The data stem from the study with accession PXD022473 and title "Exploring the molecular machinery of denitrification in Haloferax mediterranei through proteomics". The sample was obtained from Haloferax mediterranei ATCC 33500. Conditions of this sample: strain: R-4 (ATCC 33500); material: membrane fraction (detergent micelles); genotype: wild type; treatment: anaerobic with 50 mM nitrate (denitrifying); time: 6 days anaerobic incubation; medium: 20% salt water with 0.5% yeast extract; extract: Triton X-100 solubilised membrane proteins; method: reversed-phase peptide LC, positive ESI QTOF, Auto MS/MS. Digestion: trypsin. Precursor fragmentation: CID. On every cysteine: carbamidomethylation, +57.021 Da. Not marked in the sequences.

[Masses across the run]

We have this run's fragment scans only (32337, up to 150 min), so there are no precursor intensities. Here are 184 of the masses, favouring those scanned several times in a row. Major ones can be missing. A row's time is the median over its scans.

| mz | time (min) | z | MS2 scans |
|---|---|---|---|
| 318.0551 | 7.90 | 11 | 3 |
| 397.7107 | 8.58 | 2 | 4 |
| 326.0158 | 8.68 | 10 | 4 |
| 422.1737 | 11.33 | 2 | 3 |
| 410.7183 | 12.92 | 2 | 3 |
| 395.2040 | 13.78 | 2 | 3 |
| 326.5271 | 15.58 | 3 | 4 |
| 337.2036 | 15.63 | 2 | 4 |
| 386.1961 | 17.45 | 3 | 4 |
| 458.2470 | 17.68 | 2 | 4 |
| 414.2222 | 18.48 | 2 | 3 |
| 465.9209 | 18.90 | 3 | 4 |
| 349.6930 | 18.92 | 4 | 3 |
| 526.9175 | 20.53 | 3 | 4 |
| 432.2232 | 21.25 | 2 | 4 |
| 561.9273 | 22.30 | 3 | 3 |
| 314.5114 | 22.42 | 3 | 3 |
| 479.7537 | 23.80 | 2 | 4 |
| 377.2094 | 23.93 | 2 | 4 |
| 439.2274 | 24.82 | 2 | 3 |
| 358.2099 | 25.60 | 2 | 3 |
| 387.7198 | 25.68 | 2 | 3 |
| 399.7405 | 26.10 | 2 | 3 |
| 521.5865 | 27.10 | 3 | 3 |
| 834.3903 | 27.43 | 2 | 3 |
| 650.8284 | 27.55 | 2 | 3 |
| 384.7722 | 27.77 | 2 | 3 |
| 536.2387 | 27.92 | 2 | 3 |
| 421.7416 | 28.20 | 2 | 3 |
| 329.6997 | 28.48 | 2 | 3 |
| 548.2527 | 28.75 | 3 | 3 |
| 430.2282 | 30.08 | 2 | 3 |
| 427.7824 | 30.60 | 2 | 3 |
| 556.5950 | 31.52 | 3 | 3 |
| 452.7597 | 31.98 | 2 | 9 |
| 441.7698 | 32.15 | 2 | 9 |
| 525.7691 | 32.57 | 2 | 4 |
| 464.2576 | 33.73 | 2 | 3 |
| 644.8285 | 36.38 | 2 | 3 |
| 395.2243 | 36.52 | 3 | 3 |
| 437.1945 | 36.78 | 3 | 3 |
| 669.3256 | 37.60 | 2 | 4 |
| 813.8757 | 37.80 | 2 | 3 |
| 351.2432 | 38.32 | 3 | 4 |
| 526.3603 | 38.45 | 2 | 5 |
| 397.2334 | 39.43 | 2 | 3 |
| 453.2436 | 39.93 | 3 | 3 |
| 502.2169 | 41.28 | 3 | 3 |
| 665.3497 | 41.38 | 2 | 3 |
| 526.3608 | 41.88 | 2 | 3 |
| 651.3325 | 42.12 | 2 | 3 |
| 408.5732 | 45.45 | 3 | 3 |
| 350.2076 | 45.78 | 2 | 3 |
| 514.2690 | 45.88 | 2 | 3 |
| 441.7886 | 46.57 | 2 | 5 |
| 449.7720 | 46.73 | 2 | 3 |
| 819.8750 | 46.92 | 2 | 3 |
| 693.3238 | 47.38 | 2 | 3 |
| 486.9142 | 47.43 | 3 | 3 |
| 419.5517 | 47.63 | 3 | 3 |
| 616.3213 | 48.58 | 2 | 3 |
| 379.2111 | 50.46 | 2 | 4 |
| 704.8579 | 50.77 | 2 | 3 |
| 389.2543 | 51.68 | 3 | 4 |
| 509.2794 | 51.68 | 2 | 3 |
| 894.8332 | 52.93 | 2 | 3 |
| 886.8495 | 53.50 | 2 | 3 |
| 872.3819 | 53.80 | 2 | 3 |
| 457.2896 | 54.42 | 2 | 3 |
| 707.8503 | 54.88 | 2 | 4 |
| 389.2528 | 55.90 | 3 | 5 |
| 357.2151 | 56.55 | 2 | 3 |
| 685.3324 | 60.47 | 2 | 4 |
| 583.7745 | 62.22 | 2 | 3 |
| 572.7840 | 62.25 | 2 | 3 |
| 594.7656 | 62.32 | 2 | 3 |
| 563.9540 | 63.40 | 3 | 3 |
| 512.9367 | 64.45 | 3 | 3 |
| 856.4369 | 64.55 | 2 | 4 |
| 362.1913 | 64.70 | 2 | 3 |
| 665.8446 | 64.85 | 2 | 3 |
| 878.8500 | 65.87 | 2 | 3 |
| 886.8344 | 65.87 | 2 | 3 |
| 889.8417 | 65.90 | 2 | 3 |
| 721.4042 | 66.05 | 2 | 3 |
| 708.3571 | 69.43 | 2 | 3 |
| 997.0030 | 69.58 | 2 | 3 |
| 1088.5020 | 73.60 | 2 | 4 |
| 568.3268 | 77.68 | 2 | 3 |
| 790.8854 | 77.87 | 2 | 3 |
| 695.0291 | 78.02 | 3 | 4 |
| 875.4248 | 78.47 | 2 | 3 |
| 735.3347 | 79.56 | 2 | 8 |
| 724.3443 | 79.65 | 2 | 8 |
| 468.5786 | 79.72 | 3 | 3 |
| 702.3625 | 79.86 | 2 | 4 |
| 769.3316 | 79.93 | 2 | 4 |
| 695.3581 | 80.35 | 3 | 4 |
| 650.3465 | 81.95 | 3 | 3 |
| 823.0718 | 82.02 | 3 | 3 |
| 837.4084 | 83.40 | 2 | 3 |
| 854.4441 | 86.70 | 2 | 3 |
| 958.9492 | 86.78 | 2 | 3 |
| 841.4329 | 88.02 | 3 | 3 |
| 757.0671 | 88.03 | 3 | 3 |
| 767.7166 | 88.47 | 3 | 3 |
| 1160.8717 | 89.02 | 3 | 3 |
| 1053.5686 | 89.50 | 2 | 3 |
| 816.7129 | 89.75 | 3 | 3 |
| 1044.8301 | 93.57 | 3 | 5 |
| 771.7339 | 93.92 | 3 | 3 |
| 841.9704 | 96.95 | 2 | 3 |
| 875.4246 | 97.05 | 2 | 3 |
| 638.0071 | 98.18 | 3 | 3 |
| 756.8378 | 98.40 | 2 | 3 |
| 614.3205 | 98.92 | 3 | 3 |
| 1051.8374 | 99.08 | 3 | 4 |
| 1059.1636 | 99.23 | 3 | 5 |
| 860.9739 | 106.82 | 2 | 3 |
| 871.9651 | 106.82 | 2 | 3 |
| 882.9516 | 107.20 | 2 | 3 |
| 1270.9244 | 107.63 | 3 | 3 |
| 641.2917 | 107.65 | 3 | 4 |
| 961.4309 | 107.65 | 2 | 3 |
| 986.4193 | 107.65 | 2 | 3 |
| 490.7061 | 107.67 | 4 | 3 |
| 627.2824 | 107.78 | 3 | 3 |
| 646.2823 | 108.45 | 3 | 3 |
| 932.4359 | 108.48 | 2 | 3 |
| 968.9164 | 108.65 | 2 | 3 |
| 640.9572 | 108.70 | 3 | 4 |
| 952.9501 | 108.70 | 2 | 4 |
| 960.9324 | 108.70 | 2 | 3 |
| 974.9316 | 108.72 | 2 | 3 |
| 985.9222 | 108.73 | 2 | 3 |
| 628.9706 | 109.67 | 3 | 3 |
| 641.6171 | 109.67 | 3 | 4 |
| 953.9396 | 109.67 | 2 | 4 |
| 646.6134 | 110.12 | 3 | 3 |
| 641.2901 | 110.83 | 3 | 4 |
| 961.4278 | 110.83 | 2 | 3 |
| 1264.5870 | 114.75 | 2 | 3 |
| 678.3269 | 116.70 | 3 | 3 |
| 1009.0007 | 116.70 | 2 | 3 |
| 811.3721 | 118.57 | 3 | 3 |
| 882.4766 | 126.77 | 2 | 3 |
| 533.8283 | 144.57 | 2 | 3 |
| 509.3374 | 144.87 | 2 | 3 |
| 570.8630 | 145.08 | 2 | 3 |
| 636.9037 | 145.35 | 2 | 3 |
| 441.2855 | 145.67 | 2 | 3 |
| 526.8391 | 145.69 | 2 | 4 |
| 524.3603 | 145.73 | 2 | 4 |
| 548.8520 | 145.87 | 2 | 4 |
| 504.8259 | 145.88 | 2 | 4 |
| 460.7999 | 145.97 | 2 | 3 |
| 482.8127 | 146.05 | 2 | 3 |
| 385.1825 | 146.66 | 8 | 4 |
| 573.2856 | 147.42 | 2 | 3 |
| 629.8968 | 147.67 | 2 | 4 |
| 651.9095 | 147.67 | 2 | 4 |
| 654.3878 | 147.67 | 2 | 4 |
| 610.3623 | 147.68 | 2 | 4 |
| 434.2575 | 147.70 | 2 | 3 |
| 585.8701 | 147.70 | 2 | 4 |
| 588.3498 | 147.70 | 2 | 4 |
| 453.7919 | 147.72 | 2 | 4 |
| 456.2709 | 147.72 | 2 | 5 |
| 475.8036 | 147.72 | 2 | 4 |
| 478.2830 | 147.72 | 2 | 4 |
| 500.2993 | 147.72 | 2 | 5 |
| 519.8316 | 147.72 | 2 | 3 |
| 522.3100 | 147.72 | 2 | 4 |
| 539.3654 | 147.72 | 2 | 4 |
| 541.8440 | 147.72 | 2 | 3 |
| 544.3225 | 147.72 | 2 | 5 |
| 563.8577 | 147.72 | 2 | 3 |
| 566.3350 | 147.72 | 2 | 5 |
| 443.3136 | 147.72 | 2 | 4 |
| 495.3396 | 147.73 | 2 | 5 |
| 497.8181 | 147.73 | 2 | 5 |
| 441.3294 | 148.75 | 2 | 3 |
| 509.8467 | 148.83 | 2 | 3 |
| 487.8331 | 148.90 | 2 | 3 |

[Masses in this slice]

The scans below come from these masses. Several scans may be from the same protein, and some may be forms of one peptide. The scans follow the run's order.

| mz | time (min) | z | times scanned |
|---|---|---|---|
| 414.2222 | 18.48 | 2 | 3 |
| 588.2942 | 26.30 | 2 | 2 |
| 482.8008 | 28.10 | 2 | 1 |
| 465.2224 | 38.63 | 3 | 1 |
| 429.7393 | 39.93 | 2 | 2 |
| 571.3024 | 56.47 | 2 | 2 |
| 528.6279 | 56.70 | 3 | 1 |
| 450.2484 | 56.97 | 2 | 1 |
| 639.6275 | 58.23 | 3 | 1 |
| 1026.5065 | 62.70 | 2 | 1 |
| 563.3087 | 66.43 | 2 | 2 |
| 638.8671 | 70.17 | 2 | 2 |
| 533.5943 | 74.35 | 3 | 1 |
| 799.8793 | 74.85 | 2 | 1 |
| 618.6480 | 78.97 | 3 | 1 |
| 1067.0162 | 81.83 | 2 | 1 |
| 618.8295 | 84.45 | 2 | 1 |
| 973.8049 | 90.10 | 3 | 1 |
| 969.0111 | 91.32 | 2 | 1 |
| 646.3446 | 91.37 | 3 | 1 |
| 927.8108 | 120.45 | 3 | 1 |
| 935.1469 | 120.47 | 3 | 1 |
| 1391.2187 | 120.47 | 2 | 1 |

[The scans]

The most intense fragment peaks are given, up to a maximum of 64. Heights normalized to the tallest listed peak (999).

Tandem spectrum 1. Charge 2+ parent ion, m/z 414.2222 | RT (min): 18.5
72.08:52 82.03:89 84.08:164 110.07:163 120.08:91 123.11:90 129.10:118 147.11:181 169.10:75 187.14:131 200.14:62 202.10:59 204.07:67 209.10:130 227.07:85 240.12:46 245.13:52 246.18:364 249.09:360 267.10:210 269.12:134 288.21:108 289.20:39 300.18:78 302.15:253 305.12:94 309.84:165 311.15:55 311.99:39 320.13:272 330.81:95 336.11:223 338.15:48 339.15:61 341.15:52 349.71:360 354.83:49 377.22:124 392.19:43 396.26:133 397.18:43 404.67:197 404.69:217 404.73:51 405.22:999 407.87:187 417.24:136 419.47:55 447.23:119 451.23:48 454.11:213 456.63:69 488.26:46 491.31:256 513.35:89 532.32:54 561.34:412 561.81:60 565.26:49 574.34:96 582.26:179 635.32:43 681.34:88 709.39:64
Explained peaks:
72.08 → V immonium
84.08 → K-NH3 immonium
110.07 → H immonium
129.10 → y1-H2O
147.11 → y1
246.18 → y2
249.09 → b2-H2O
320.13 → b3-H2O
338.15 → b3
349.71 → y6++
377.22 → y3
405.22 → p-H2O++
451.23 → b4
561.34 → y5
681.34 → b6
Suggested sequence: EHALMVK
P(correct): 0.90
Lower-ranked matches: none found
From: ABC transporter substrate-binding protein (oppA, I3R5P9)

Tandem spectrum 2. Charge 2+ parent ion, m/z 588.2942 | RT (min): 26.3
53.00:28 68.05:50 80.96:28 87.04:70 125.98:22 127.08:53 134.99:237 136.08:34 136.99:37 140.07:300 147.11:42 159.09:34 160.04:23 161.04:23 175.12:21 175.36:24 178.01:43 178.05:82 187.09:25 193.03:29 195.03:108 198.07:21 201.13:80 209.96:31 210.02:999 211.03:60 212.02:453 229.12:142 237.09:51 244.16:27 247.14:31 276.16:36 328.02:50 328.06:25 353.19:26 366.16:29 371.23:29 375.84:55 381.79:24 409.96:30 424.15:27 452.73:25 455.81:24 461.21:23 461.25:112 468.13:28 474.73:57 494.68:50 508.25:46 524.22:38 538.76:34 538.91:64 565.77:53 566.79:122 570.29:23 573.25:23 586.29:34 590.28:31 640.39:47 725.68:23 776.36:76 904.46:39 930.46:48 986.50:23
Explained peaks:
159.09 → W immonium
175.12 → y1
201.13 → a2
229.12 → b2
276.16 → y2
461.25 → y4
538.76 → y8++
573.25 → y5-NH3
586.29 → b4
590.28 → y5
776.36 → y6
Suggested sequence: VEK(carb)WEQGTR
P(correct): 0.25
Lower-ranked matches: (carb)-VEKWEQGTR (prob. 0.15)
Positional isomers that this scan does not fully resolve.
From: ABC transporter substrate-binding protein (oppA, I3R5P9), if the peptide is right

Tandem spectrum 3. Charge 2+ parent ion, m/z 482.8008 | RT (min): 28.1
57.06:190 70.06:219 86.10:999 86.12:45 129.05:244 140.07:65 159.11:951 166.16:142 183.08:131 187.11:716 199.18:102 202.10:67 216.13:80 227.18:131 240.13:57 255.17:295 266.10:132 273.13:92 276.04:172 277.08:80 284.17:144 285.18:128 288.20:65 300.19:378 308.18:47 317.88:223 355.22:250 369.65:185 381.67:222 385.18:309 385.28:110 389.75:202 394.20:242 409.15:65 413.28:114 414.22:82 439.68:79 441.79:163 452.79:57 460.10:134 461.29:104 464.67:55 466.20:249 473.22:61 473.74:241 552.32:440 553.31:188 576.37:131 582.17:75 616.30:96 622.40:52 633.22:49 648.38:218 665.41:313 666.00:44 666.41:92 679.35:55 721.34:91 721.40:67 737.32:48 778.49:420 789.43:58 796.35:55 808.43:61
Explained peaks: none
Suggested sequence: not identified

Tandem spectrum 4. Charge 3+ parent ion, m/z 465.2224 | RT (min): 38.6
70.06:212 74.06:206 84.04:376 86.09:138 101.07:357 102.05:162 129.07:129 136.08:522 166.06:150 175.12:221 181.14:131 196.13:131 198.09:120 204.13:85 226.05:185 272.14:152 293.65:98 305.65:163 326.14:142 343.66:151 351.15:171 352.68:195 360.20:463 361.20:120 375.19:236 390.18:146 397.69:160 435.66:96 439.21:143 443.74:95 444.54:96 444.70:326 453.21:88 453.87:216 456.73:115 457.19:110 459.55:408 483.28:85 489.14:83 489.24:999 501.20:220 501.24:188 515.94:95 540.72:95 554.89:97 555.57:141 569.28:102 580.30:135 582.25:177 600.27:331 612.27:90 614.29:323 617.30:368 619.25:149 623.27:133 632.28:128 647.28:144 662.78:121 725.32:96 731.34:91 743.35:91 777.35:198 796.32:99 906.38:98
Explained peaks:
74.06 → a1
84.04 → E-H2O immonium
86.09 → L/I immonium
101.07 → Q immonium
136.08 → Y immonium
175.12 → y1
272.14 → y2-NH3
360.20 → y3
444.70 → b7-NH3++
453.21 → b7++
459.55 → p-NH3+++
489.24 → y4
501.20 → b4
600.27 → y5-NH3
614.29 → b5
617.30 → y5
777.35 → b6
Suggested sequence: TFHDLYQEANR
P(correct): 0.99
Lower-ranked matches: none found
From: acetate--CoA ligase (acs, I3R539)

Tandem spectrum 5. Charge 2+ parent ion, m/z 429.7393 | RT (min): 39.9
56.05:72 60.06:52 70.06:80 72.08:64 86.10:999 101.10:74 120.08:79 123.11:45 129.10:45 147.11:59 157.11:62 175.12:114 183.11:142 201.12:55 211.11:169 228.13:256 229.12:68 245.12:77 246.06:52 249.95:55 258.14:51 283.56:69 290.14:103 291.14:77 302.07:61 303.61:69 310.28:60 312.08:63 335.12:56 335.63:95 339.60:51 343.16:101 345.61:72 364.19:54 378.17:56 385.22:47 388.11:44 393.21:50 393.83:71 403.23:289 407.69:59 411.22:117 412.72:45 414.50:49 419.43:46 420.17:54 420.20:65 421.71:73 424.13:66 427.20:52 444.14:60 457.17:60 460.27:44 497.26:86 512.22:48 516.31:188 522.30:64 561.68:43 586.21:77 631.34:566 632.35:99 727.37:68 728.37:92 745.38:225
Explained peaks:
86.10 → L/I immonium
157.11 → y1-H2O
175.12 → y1
211.11 → b2-NH3
228.13 → b2
290.14 → y2
343.16 → b3
364.19 → y6-H2O++
385.22 → y3-H2O
403.23 → y3
516.31 → y4
631.34 → y5
727.37 → y6-H2O
745.38 → y6
Suggested sequence: LNDLLDR
P(correct): 0.99
Lower-ranked matches: none found
From: ABC transporter substrate-binding protein (oppA, I3R5P9)

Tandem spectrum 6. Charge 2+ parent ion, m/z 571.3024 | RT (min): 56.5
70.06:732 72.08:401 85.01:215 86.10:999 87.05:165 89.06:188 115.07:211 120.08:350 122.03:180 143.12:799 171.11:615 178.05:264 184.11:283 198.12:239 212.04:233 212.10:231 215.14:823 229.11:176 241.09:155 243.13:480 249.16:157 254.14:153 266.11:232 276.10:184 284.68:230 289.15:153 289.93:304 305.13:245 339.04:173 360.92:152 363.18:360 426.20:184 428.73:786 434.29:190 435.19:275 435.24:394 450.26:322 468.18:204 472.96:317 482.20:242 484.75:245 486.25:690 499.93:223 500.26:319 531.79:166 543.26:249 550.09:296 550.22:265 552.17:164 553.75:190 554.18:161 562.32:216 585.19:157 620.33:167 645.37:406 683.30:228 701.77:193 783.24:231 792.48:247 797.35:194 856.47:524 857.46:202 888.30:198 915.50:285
Explained peaks:
70.06 → P immonium
86.10 → L/I immonium
87.05 → N immonium
143.12 → a2
171.11 → b2
305.13 → y2-NH3
428.73 → y7++
435.24 → y3
486.25 → y8++
645.37 → y5
856.47 → y7
Suggested sequence: GLDPNPLLM(ox)R
P(correct): 0.90
Lower-ranked matches: none found
From: ABC transporter substrate-binding protein (oppA, I3R5P9)

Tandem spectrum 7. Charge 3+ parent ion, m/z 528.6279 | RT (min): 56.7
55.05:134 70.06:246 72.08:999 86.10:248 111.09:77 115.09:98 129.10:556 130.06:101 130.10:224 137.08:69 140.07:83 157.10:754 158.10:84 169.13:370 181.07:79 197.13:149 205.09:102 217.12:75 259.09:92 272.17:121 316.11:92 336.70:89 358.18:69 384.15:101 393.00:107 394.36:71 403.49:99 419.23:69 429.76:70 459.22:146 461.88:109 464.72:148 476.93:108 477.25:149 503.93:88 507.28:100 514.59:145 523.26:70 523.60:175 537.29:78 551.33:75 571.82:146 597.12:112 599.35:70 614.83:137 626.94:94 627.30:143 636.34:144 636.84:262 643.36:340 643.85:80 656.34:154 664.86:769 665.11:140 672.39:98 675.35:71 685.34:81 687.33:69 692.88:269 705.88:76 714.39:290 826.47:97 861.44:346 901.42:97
Explained peaks:
70.06 → P immonium
72.08 → V immonium
86.10 → L/I immonium
129.10 → a2
157.10 → b2
259.09 → internal EE
272.17 → y2
316.11 → internal GEE
336.70 → y5++
571.82 → y9++
636.34 → y10++
656.34 → y11-NH3++
664.86 → y11++
672.39 → y5
705.88 → y12-NH3++
714.39 → y12++
826.47 → y6-NH3
Suggested sequence: GVVGEELGK(carb)PFRPR
P(correct): 0.40
Lower-ranked matches: none found
From: acetate--CoA ligase (acs, I3R539), if the peptide is right

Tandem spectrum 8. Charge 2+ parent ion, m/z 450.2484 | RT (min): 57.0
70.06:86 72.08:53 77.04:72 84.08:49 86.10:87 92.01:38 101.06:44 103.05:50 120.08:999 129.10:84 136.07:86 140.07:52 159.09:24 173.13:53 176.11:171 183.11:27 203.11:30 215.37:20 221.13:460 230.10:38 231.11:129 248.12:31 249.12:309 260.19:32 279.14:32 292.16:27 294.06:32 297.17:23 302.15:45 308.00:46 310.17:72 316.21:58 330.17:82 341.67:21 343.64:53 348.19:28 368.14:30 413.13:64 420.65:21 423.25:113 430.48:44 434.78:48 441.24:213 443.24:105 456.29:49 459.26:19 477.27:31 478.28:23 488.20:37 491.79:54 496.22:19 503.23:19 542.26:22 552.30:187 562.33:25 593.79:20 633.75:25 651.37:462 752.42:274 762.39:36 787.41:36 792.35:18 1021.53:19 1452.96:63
Explained peaks:
72.08 → V immonium
84.08 → K-NH3 immonium
86.10 → L/I immonium
120.08 → F immonium
129.10 → y1-H2O
136.07 → Y immonium
221.13 → a2
231.11 → b2-H2O
249.12 → b2
292.16 → y2-H2O
310.17 → y2
348.19 → b3
423.25 → y3
441.24 → p-H2O++
552.30 → y4
651.37 → y5
752.42 → y6
Suggested sequence: FTVELYK
P(correct): 0.99
Lower-ranked matches: none found
From: ABC transporter substrate-binding protein (oppA, I3R5P9)

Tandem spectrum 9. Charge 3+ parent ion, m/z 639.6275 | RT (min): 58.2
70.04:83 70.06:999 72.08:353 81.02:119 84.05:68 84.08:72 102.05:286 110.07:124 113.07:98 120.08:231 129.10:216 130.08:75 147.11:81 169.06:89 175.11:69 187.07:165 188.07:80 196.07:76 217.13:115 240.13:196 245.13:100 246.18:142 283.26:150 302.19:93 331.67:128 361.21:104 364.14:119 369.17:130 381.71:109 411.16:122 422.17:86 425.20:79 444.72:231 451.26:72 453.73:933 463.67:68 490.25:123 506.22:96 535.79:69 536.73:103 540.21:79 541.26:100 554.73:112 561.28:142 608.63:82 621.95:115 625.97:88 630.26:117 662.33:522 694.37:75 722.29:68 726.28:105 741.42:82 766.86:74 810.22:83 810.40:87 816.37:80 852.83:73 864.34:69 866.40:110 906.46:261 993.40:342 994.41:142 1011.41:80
Explained peaks:
70.06 → P immonium
72.08 → V immonium
84.05 → E-H2O immonium
102.05 → a1
120.08 → F immonium
129.10 → y1-H2O
147.11 → y1
187.07 → b2
217.13 → internal PF-CO
245.13 → internal PF
246.18 → y2
331.67 → y6++
361.21 → y3
369.17 → b4-H2O
444.72 → y8-H2O++
453.73 → y8++
490.25 → y4
540.21 → internal TWHD
554.73 → b10++
561.28 → y5
662.33 → y6
816.37 → y14++
906.46 → y8
993.40 → b9-H2O
1011.41 → b9
Suggested sequence: EGVTWHDGEPFTAEDVK
P(correct): 0.99
Lower-ranked matches: none found
From: ABC transporter substrate-binding protein (oppA, I3R5P9)

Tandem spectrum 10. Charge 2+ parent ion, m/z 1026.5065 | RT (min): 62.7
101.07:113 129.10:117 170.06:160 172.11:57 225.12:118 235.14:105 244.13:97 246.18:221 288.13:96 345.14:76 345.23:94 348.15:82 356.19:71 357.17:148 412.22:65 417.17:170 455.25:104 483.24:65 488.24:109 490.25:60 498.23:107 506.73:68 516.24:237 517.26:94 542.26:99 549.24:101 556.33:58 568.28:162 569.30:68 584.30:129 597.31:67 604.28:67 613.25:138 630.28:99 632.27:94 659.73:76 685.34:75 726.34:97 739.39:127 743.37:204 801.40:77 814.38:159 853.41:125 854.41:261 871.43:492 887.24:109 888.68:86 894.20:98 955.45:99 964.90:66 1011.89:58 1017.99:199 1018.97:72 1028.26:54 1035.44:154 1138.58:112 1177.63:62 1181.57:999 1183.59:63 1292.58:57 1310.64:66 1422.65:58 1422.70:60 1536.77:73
Explained peaks:
101.07 → Q immonium
246.18 → y2
288.13 → b2
345.14 → internal TDQ
356.19 → internal NLQ
417.17 → b3
498.23 → b4-H2O
516.24 → b4
613.25 → b5-NH3
630.28 → b5
726.34 → b6-NH3
739.39 → y6
743.37 → b6
853.41 → b7-H2O
854.41 → b7-NH3
871.43 → b7
955.45 → y8
1017.99 → p-NH3++
1181.57 → y10
1292.58 → y11-NH3
1422.70 → y12
1536.77 → y13
Suggested sequence: WTEVNLQPETDQTTYVK
P(correct): 0.90
Lower-ranked matches: none found
From: ABC transporter substrate-binding protein (oppA, I3R5P9)

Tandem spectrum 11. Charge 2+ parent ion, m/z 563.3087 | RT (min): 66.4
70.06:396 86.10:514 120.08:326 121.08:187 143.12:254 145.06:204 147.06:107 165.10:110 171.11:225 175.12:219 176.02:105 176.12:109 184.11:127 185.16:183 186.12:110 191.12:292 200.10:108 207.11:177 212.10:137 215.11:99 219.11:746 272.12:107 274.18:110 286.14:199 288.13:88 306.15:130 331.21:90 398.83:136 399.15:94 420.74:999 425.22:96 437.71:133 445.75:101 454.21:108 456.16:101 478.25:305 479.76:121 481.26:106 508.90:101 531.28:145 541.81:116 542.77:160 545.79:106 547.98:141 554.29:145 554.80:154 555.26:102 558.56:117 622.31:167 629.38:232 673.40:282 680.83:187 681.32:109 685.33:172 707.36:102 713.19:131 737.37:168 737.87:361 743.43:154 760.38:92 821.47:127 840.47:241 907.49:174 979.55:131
Against scan 6, this peptide measures about 15.99 Da lighter. Shared peaks include scan 6's b2. Moved by the same mass, divided by the ion's charge: that scan's y5 to 629.38, y7 to 840.47, y7++ to 420.74, y8++ to 478.25.
Explained peaks:
70.06 → P immonium
86.10 → L/I immonium
143.12 → a2
171.11 → b2
175.12 → y1
286.14 → b3
420.74 → y7++
478.25 → y8++
554.29 → p-H2O++
554.80 → p-NH3++
629.38 → y5
707.36 → b7
743.43 → y6
840.47 → y7
Suggested sequence: GLDPNPLLMR
P(correct): 0.99
Lower-ranked matches: none found
From: ABC transporter substrate-binding protein (oppA, I3R5P9)

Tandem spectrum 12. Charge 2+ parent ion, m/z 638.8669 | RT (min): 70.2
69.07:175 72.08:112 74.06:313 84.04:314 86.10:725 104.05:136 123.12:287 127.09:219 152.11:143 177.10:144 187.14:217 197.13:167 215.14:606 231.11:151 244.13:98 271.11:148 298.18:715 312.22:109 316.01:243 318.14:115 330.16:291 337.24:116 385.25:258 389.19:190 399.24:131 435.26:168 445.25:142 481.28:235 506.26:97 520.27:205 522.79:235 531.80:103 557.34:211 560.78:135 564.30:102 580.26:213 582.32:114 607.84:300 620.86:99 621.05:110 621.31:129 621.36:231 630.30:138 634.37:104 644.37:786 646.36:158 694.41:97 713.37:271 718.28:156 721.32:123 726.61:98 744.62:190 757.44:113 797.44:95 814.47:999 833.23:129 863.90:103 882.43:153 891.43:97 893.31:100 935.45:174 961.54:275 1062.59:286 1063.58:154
Explained peaks:
86.10 → L/I immonium
187.14 → a2
197.13 → b2-H2O
215.14 → b2
298.18 → b3-H2O
445.25 → b4-H2O
481.28 → y9++
520.27 → b5
522.79 → y10-H2O++
531.80 → y10++
557.34 → y5
582.32 → y11++
644.37 → y6
757.44 → y7
797.44 → y8-NH3
814.47 → y8
961.54 → y9
1062.59 → y10
Suggested sequence: ITTFGISPTAIR
P(correct): 0.99
Lower-ranked matches: none found
From: acetate--CoA ligase (acs, I3R539)

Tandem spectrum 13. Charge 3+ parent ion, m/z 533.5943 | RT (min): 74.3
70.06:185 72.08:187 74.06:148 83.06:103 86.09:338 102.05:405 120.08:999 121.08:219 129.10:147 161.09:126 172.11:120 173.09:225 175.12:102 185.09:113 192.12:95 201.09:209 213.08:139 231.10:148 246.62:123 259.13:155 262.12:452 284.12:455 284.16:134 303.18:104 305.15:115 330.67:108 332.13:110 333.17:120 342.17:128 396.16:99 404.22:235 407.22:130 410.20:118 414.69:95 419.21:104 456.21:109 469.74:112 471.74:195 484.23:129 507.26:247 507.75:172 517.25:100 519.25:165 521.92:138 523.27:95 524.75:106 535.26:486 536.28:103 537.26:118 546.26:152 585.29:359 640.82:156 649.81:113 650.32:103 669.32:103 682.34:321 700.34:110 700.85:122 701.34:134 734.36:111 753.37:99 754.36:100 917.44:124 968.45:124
Explained peaks:
70.06 → P immonium
86.09 → L/I immonium
120.08 → F immonium
121.08 → F immonium 13C
175.12 → y1
259.13 → y4-H2O++
262.12 → b2
284.12 → internal PDA
303.18 → y2
404.22 → y3
517.25 → y4-H2O
535.26 → y4
546.26 → b5-NH3
669.32 → y12++
682.34 → y5
753.37 → y6
917.44 → b9
Suggested sequence: FNLSTPDAAFMTQR
P(correct): 0.99
Lower-ranked matches: none found
From: ABC transporter substrate-binding protein (oppA, I3R5P9)

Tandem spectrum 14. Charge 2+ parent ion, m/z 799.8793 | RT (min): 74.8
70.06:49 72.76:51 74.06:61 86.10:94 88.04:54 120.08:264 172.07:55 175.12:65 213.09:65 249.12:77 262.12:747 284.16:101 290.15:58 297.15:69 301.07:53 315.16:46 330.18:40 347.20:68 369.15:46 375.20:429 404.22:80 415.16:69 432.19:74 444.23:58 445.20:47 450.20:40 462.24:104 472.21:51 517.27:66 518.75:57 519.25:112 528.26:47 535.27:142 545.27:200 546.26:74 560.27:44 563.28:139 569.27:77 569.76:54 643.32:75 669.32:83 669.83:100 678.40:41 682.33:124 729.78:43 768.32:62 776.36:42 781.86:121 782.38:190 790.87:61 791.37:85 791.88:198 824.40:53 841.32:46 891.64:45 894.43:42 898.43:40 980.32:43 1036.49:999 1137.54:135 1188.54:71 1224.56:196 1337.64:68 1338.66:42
The same neutral mass as scan 13, at another charge. Recurring here: scan 13's b2, y1, y3, y4, y5 and y12++.
Explained peaks:
70.06 → P immonium
74.06 → T immonium
86.10 → L/I immonium
120.08 → F immonium
175.12 → y1
213.09 → internal PD
262.12 → b2
297.15 → internal NLS-H2O
315.16 → internal NLS
347.20 → a3
375.20 → b3
404.22 → y3
444.23 → b4-H2O
445.20 → b4-NH3
462.24 → b4
518.75 → y9++
535.27 → y4
545.27 → b5-H2O
546.26 → b5-NH3
560.27 → y10-H2O++
563.28 → b5
569.27 → y10++
643.32 → b6-NH3
669.32 → y12++
682.33 → y5
790.87 → p-H2O++
791.37 → p-NH3++
824.40 → y7
1036.49 → y9
1137.54 → y10
1224.56 → y11
1337.64 → y12
Suggested sequence: FNLSTPDAAFMTQR
P(correct): 0.90
Lower-ranked matches: none found
From: ABC transporter substrate-binding protein (oppA, I3R5P9)

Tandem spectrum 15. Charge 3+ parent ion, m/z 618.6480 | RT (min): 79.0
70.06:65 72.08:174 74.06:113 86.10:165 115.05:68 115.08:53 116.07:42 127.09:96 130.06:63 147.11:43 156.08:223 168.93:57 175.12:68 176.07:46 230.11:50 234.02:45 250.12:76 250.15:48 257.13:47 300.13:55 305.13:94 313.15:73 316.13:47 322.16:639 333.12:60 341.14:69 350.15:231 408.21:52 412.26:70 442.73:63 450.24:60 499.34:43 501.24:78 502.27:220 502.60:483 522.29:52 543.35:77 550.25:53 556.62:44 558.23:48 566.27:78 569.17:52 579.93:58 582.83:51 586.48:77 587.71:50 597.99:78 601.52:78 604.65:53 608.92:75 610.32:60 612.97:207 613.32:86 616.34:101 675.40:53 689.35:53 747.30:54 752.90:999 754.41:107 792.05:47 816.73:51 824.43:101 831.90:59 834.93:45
Explained peaks:
70.06 → P immonium
72.08 → V immonium
86.10 → L/I immonium
175.12 → y1
322.16 → a2
350.15 → b2
412.26 → internal LNIA
582.83 → y10++
612.97 → p-NH3+++
616.34 → y5
752.90 → y14++
824.43 → y7
831.90 → b15-NH3++
Suggested sequence: WYPGGELNIAHNVLDR
P(correct): 0.90
Lower-ranked matches: none found
From: acetate--CoA ligase (acs, I3R539)

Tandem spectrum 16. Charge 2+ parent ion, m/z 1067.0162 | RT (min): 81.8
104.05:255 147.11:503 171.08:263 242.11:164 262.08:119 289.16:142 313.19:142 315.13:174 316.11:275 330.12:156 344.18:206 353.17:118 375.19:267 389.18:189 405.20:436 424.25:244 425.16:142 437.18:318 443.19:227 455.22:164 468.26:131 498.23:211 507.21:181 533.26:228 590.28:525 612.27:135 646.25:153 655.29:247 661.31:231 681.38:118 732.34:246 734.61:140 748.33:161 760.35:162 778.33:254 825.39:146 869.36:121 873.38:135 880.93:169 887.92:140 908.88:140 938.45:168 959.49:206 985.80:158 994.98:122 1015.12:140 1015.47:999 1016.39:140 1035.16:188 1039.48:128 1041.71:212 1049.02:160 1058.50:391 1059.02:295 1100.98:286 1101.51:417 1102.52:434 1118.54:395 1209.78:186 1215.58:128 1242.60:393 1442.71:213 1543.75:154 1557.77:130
Explained peaks:
104.05 → M immonium
147.11 → y1
315.13 → internal GGAE
405.20 → y3
468.26 → internal LPWA
533.26 → y5
590.28 → y6
661.31 → y7
732.34 → y8
778.33 → b8
887.92 → y17++
938.45 → y18++
1015.47 → y10
1058.50 → p-NH3++
1101.51 → b11-NH3
1102.52 → b11-NH3 13C
1118.54 → b11
1215.58 → b12
1242.60 → y12
1442.71 → y14
1543.75 → b15
Suggested sequence: GVTTSMNSLNLPWAAGGAEEK
P(correct): 0.99
Lower-ranked matches: none found
From: ABC transporter substrate-binding protein (oppA, I3R5P9)

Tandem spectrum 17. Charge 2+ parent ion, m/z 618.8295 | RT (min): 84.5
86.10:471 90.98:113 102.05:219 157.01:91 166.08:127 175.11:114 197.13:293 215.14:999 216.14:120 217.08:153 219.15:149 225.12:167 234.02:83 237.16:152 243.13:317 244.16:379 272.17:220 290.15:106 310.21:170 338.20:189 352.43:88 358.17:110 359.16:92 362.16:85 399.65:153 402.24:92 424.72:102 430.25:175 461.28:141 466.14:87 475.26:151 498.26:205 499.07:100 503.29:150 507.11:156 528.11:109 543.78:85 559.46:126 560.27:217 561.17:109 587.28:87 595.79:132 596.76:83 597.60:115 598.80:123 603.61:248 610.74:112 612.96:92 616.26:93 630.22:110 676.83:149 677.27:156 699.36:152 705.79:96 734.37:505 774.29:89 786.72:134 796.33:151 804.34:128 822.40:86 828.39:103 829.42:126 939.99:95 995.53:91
Explained peaks:
86.10 → L/I immonium
215.14 → a2
225.12 → b2-H2O
243.13 → b2
244.16 → y2
338.20 → b3-H2O
475.26 → internal LFVD
503.29 → b4
734.37 → y6
Suggested sequence: EILFVDEFPK
P(correct): 0.85
Lower-ranked matches: none found
From: acetate--CoA ligase (acs, I3R539)

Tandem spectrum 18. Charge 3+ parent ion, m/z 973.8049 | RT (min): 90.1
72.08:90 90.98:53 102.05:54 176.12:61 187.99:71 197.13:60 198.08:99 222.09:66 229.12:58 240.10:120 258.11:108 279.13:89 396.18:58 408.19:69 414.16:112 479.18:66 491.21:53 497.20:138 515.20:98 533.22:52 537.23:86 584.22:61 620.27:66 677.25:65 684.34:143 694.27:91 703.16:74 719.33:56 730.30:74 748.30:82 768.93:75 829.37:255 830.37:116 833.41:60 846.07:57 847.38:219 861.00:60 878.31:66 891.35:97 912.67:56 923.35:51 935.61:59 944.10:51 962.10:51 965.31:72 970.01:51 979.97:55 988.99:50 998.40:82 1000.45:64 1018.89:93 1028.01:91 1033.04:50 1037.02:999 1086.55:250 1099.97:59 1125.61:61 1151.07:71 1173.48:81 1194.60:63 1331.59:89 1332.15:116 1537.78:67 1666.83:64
Explained peaks:
72.08 → V immonium
102.05 → a1
197.13 → internal VP
229.12 → internal VE
240.10 → b2-H2O
258.11 → b2
408.19 → internal PFY
414.16 → b4-H2O
515.20 → b5-H2O
533.22 → b5
537.23 → internal PFYE
684.34 → y6
730.30 → b7-H2O
748.30 → b7
829.37 → b8-H2O
830.37 → b8-NH3
847.38 → b8
979.97 → y17-NH3++
1028.01 → y18-H2O++
1037.02 → y18++
1086.55 → y19++
1194.60 → y11-NH3
Suggested sequence: EQSSTSQVPFYEPVESVEVLGEHSVR
P(correct): 0.60
Lower-ranked matches: none found
From: ABC transporter substrate-binding protein (oppA, I3R5P9), if the peptide is right

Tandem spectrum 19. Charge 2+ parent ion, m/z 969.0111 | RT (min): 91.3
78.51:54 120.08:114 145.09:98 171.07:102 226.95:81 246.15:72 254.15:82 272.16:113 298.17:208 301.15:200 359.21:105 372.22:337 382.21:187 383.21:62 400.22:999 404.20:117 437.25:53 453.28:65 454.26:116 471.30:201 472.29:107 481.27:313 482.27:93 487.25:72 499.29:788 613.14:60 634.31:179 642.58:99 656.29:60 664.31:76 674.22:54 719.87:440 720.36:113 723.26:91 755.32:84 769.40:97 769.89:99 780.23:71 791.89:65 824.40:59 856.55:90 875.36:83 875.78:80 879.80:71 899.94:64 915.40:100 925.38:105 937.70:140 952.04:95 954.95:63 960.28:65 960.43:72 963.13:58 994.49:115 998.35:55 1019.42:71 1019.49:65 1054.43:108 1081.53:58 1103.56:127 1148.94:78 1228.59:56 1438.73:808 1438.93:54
Explained peaks:
120.08 → F immonium
301.15 → internal GATA
372.22 → a5
382.21 → b5-H2O
400.22 → b5
481.27 → b6-H2O
499.29 → b6
634.31 → y6
719.87 → y14++
769.40 → y15++
994.49 → y10
1081.53 → y11
1228.59 → y12
1438.73 → y14
Suggested sequence: VGATAVPIFSGFGVDATATR
P(correct): 0.90
Lower-ranked matches: none found
From: acetate--CoA ligase (acs, I3R539)

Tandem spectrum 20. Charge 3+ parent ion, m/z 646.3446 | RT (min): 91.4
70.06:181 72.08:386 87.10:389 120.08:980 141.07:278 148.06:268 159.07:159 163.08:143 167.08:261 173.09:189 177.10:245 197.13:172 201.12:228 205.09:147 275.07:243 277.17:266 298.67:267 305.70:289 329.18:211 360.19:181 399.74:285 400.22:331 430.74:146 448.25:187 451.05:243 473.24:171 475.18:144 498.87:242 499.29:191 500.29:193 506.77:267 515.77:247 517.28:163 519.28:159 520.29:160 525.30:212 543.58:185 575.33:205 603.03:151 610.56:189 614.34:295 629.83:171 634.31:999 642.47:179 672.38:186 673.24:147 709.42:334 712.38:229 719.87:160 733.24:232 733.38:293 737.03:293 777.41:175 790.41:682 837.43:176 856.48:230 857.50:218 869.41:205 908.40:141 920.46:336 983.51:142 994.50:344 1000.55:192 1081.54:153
The same neutral mass as scan 19, at another charge and at about the same time. Shared peaks include that scan's b5, b6, y6, y10, y11 and y14++.
Explained peaks:
70.06 → P immonium
72.08 → V immonium
120.08 → F immonium
329.18 → b4
400.22 → b5
448.25 → y4
499.29 → b6
519.28 → y5
634.31 → y6
709.42 → b8
719.87 → y14++
733.38 → y7
790.41 → y8
856.48 → b9
920.46 → y9-NH3
994.50 → y10
1000.55 → b11
1081.54 → y11
Suggested sequence: VGATAVPIFSGFGVDATATR
P(correct): 0.99
Lower-ranked matches: none found
From: acetate--CoA ligase (acs, I3R539)

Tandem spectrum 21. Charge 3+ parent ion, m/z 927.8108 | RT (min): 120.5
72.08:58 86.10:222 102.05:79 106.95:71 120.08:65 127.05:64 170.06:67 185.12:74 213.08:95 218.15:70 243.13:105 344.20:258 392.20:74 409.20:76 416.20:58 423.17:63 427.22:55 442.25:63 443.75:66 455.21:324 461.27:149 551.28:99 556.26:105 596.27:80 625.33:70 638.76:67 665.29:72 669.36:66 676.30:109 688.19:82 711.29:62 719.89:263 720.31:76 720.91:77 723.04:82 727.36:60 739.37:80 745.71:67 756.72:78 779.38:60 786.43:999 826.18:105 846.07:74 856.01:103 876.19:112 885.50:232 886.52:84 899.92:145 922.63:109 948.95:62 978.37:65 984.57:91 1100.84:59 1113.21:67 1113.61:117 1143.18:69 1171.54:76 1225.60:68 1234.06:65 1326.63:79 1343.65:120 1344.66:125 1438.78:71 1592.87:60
Explained peaks:
72.08 → V immonium
86.10 → L/I immonium
120.08 → F immonium
218.15 → y2
243.13 → internal LE
344.20 → b3-H2O
427.22 → internal TPDL
461.27 → b4
719.89 → y14++
739.37 → b6
786.43 → y8
885.50 → y9
984.57 → y10
1113.61 → y11
1343.65 → b12
1344.66 → b12 13C
1438.78 → y14
1592.87 → y16-H2O
Suggested sequence: LTFVYDGLFDATPDLEVVPALATDAK
P(correct): 0.90
Lower-ranked matches: none found
From: ABC transporter substrate-binding protein (oppA, I3R5P9)

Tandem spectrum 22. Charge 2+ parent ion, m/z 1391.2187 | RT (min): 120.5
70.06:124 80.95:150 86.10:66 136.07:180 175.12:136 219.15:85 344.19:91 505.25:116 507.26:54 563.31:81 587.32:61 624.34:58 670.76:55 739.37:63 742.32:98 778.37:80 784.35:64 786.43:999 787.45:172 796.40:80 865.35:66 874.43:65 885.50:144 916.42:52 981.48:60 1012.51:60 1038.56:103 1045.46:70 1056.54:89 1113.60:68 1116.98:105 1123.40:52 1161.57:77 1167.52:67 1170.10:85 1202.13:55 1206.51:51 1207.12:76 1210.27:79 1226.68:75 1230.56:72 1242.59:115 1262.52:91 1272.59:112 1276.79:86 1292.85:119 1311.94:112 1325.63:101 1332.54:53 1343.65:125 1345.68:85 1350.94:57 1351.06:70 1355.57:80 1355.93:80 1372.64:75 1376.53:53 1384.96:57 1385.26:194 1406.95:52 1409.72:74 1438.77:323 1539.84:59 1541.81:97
Same neutral mass as scan 21, at another charge and at about the same time. Recurring here: that scan's b6, b12, y8, y9, y11 and y14.
Explained peaks:
70.06 → P immonium
86.10 → L/I immonium
136.07 → Y immonium
344.19 → b3-H2O
624.34 → b5
739.37 → b6
778.37 → b7-H2O
786.43 → y8
796.40 → b7
885.50 → y9
1056.54 → b9
1113.60 → y11
1226.68 → y12
1242.59 → b11
1325.63 → b12-H2O
1343.65 → b12
1438.77 → y14
1539.84 → y15
Suggested sequence: LTFVYDGLFDATPDLEVVPALATDAK
P(correct): 0.90
Lower-ranked matches: none found
From: ABC transporter substrate-binding protein (oppA, I3R5P9)

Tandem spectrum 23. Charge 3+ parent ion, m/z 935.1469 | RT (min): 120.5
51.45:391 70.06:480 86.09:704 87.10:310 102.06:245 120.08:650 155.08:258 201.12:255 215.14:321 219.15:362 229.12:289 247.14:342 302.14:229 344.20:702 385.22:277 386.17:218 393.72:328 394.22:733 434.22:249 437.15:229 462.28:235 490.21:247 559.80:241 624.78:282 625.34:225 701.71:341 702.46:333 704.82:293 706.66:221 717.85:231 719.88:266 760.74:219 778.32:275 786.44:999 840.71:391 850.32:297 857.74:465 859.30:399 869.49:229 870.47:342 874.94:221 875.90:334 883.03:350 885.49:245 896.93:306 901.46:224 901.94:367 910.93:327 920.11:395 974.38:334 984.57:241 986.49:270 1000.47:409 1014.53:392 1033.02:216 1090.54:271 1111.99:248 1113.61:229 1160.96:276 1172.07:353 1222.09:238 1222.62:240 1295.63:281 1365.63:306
Explained peaks:
70.06 → P immonium
86.09 → L/I immonium
102.06 → E immonium
120.08 → F immonium
201.12 → y2-NH3
215.14 → b2
344.20 → b3-H2O
393.72 → y8++
434.22 → y4
786.44 → y8
885.49 → y9
984.57 → y10
1033.02 → y20++
1090.54 → y21++
1113.61 → y11
1172.07 → y22++
1365.63 → b12
Suggested sequence: LTFVYDGLFDATPDLEVVPALATDAK + a sodium ion in place of a proton (+21.982 Da) (site open)
P(correct): 0.40
Lower-ranked matches: none found
From: ABC transporter substrate-binding protein (oppA, I3R5P9), if the peptide is right

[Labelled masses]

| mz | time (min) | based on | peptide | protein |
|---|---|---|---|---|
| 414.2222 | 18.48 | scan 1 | EHALMVK | oppA |
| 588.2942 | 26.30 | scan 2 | VEK(carb)WEQGTR (only a guess) | oppA, if the peptide is right |
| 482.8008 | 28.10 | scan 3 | no label | - |
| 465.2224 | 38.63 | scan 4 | TFHDLYQEANR | acs |
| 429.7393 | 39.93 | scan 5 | LNDLLDR | oppA |
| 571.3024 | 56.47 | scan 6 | GLDPNPLLM(ox)R | oppA |
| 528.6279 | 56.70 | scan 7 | GVVGEELGK(carb)PFRPR (only a guess) | acs, if the peptide is right |
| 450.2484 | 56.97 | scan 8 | FTVELYK | oppA |
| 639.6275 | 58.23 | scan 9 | EGVTWHDGEPFTAEDVK | oppA |
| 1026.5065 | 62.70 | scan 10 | WTEVNLQPETDQTTYVK | oppA |
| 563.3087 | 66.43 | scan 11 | GLDPNPLLMR | oppA |
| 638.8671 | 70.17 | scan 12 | ITTFGISPTAIR | acs |
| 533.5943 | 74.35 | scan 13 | FNLSTPDAAFMTQR | oppA |
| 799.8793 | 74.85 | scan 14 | FNLSTPDAAFMTQR | oppA |
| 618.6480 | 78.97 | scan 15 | WYPGGELNIAHNVLDR | acs |
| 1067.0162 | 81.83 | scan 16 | GVTTSMNSLNLPWAAGGAEEK | oppA |
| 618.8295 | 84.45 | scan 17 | EILFVDEFPK | acs |
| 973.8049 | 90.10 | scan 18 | EQSSTSQVPFYEPVESVEVLGEHSVR (uncertain) | oppA, if the peptide is right |
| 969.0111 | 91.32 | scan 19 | VGATAVPIFSGFGVDATATR | acs |
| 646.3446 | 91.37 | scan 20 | VGATAVPIFSGFGVDATATR | acs |
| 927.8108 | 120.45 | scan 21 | LTFVYDGLFDATPDLEVVPALATDAK | oppA |
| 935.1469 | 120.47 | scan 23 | LTFVYDGLFDATPDLEVVPALATDAK + a sodium ion in place of a proton (+21.982 Da) (site open) (only a guess) | oppA, if the peptide is right |
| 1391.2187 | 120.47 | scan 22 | LTFVYDGLFDATPDLEVVPALATDAK | oppA |

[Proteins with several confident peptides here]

- Scans 1, 5, 6, 8, 9, 10, 11, 13, 14, 16, 21 and 22: 9 peptides of ABC transporter substrate-binding protein (oppA, I3R5P9). These scans cover residues 115-121, 167-176, 193-199, 262-299, 301-326, 339-362 and 389-402 of its 648 residues. Scans 2, 18 and 23 may belong here too.
- Scans 4, 12, 15, 17, 19 and 20: 5 peptides of acetate--CoA ligase (acs, I3R539). These scans cover residues 88-103, 130-140, 176-195, 372-383 and 616-625 of its 664 residues. Scan 7 may belong here too.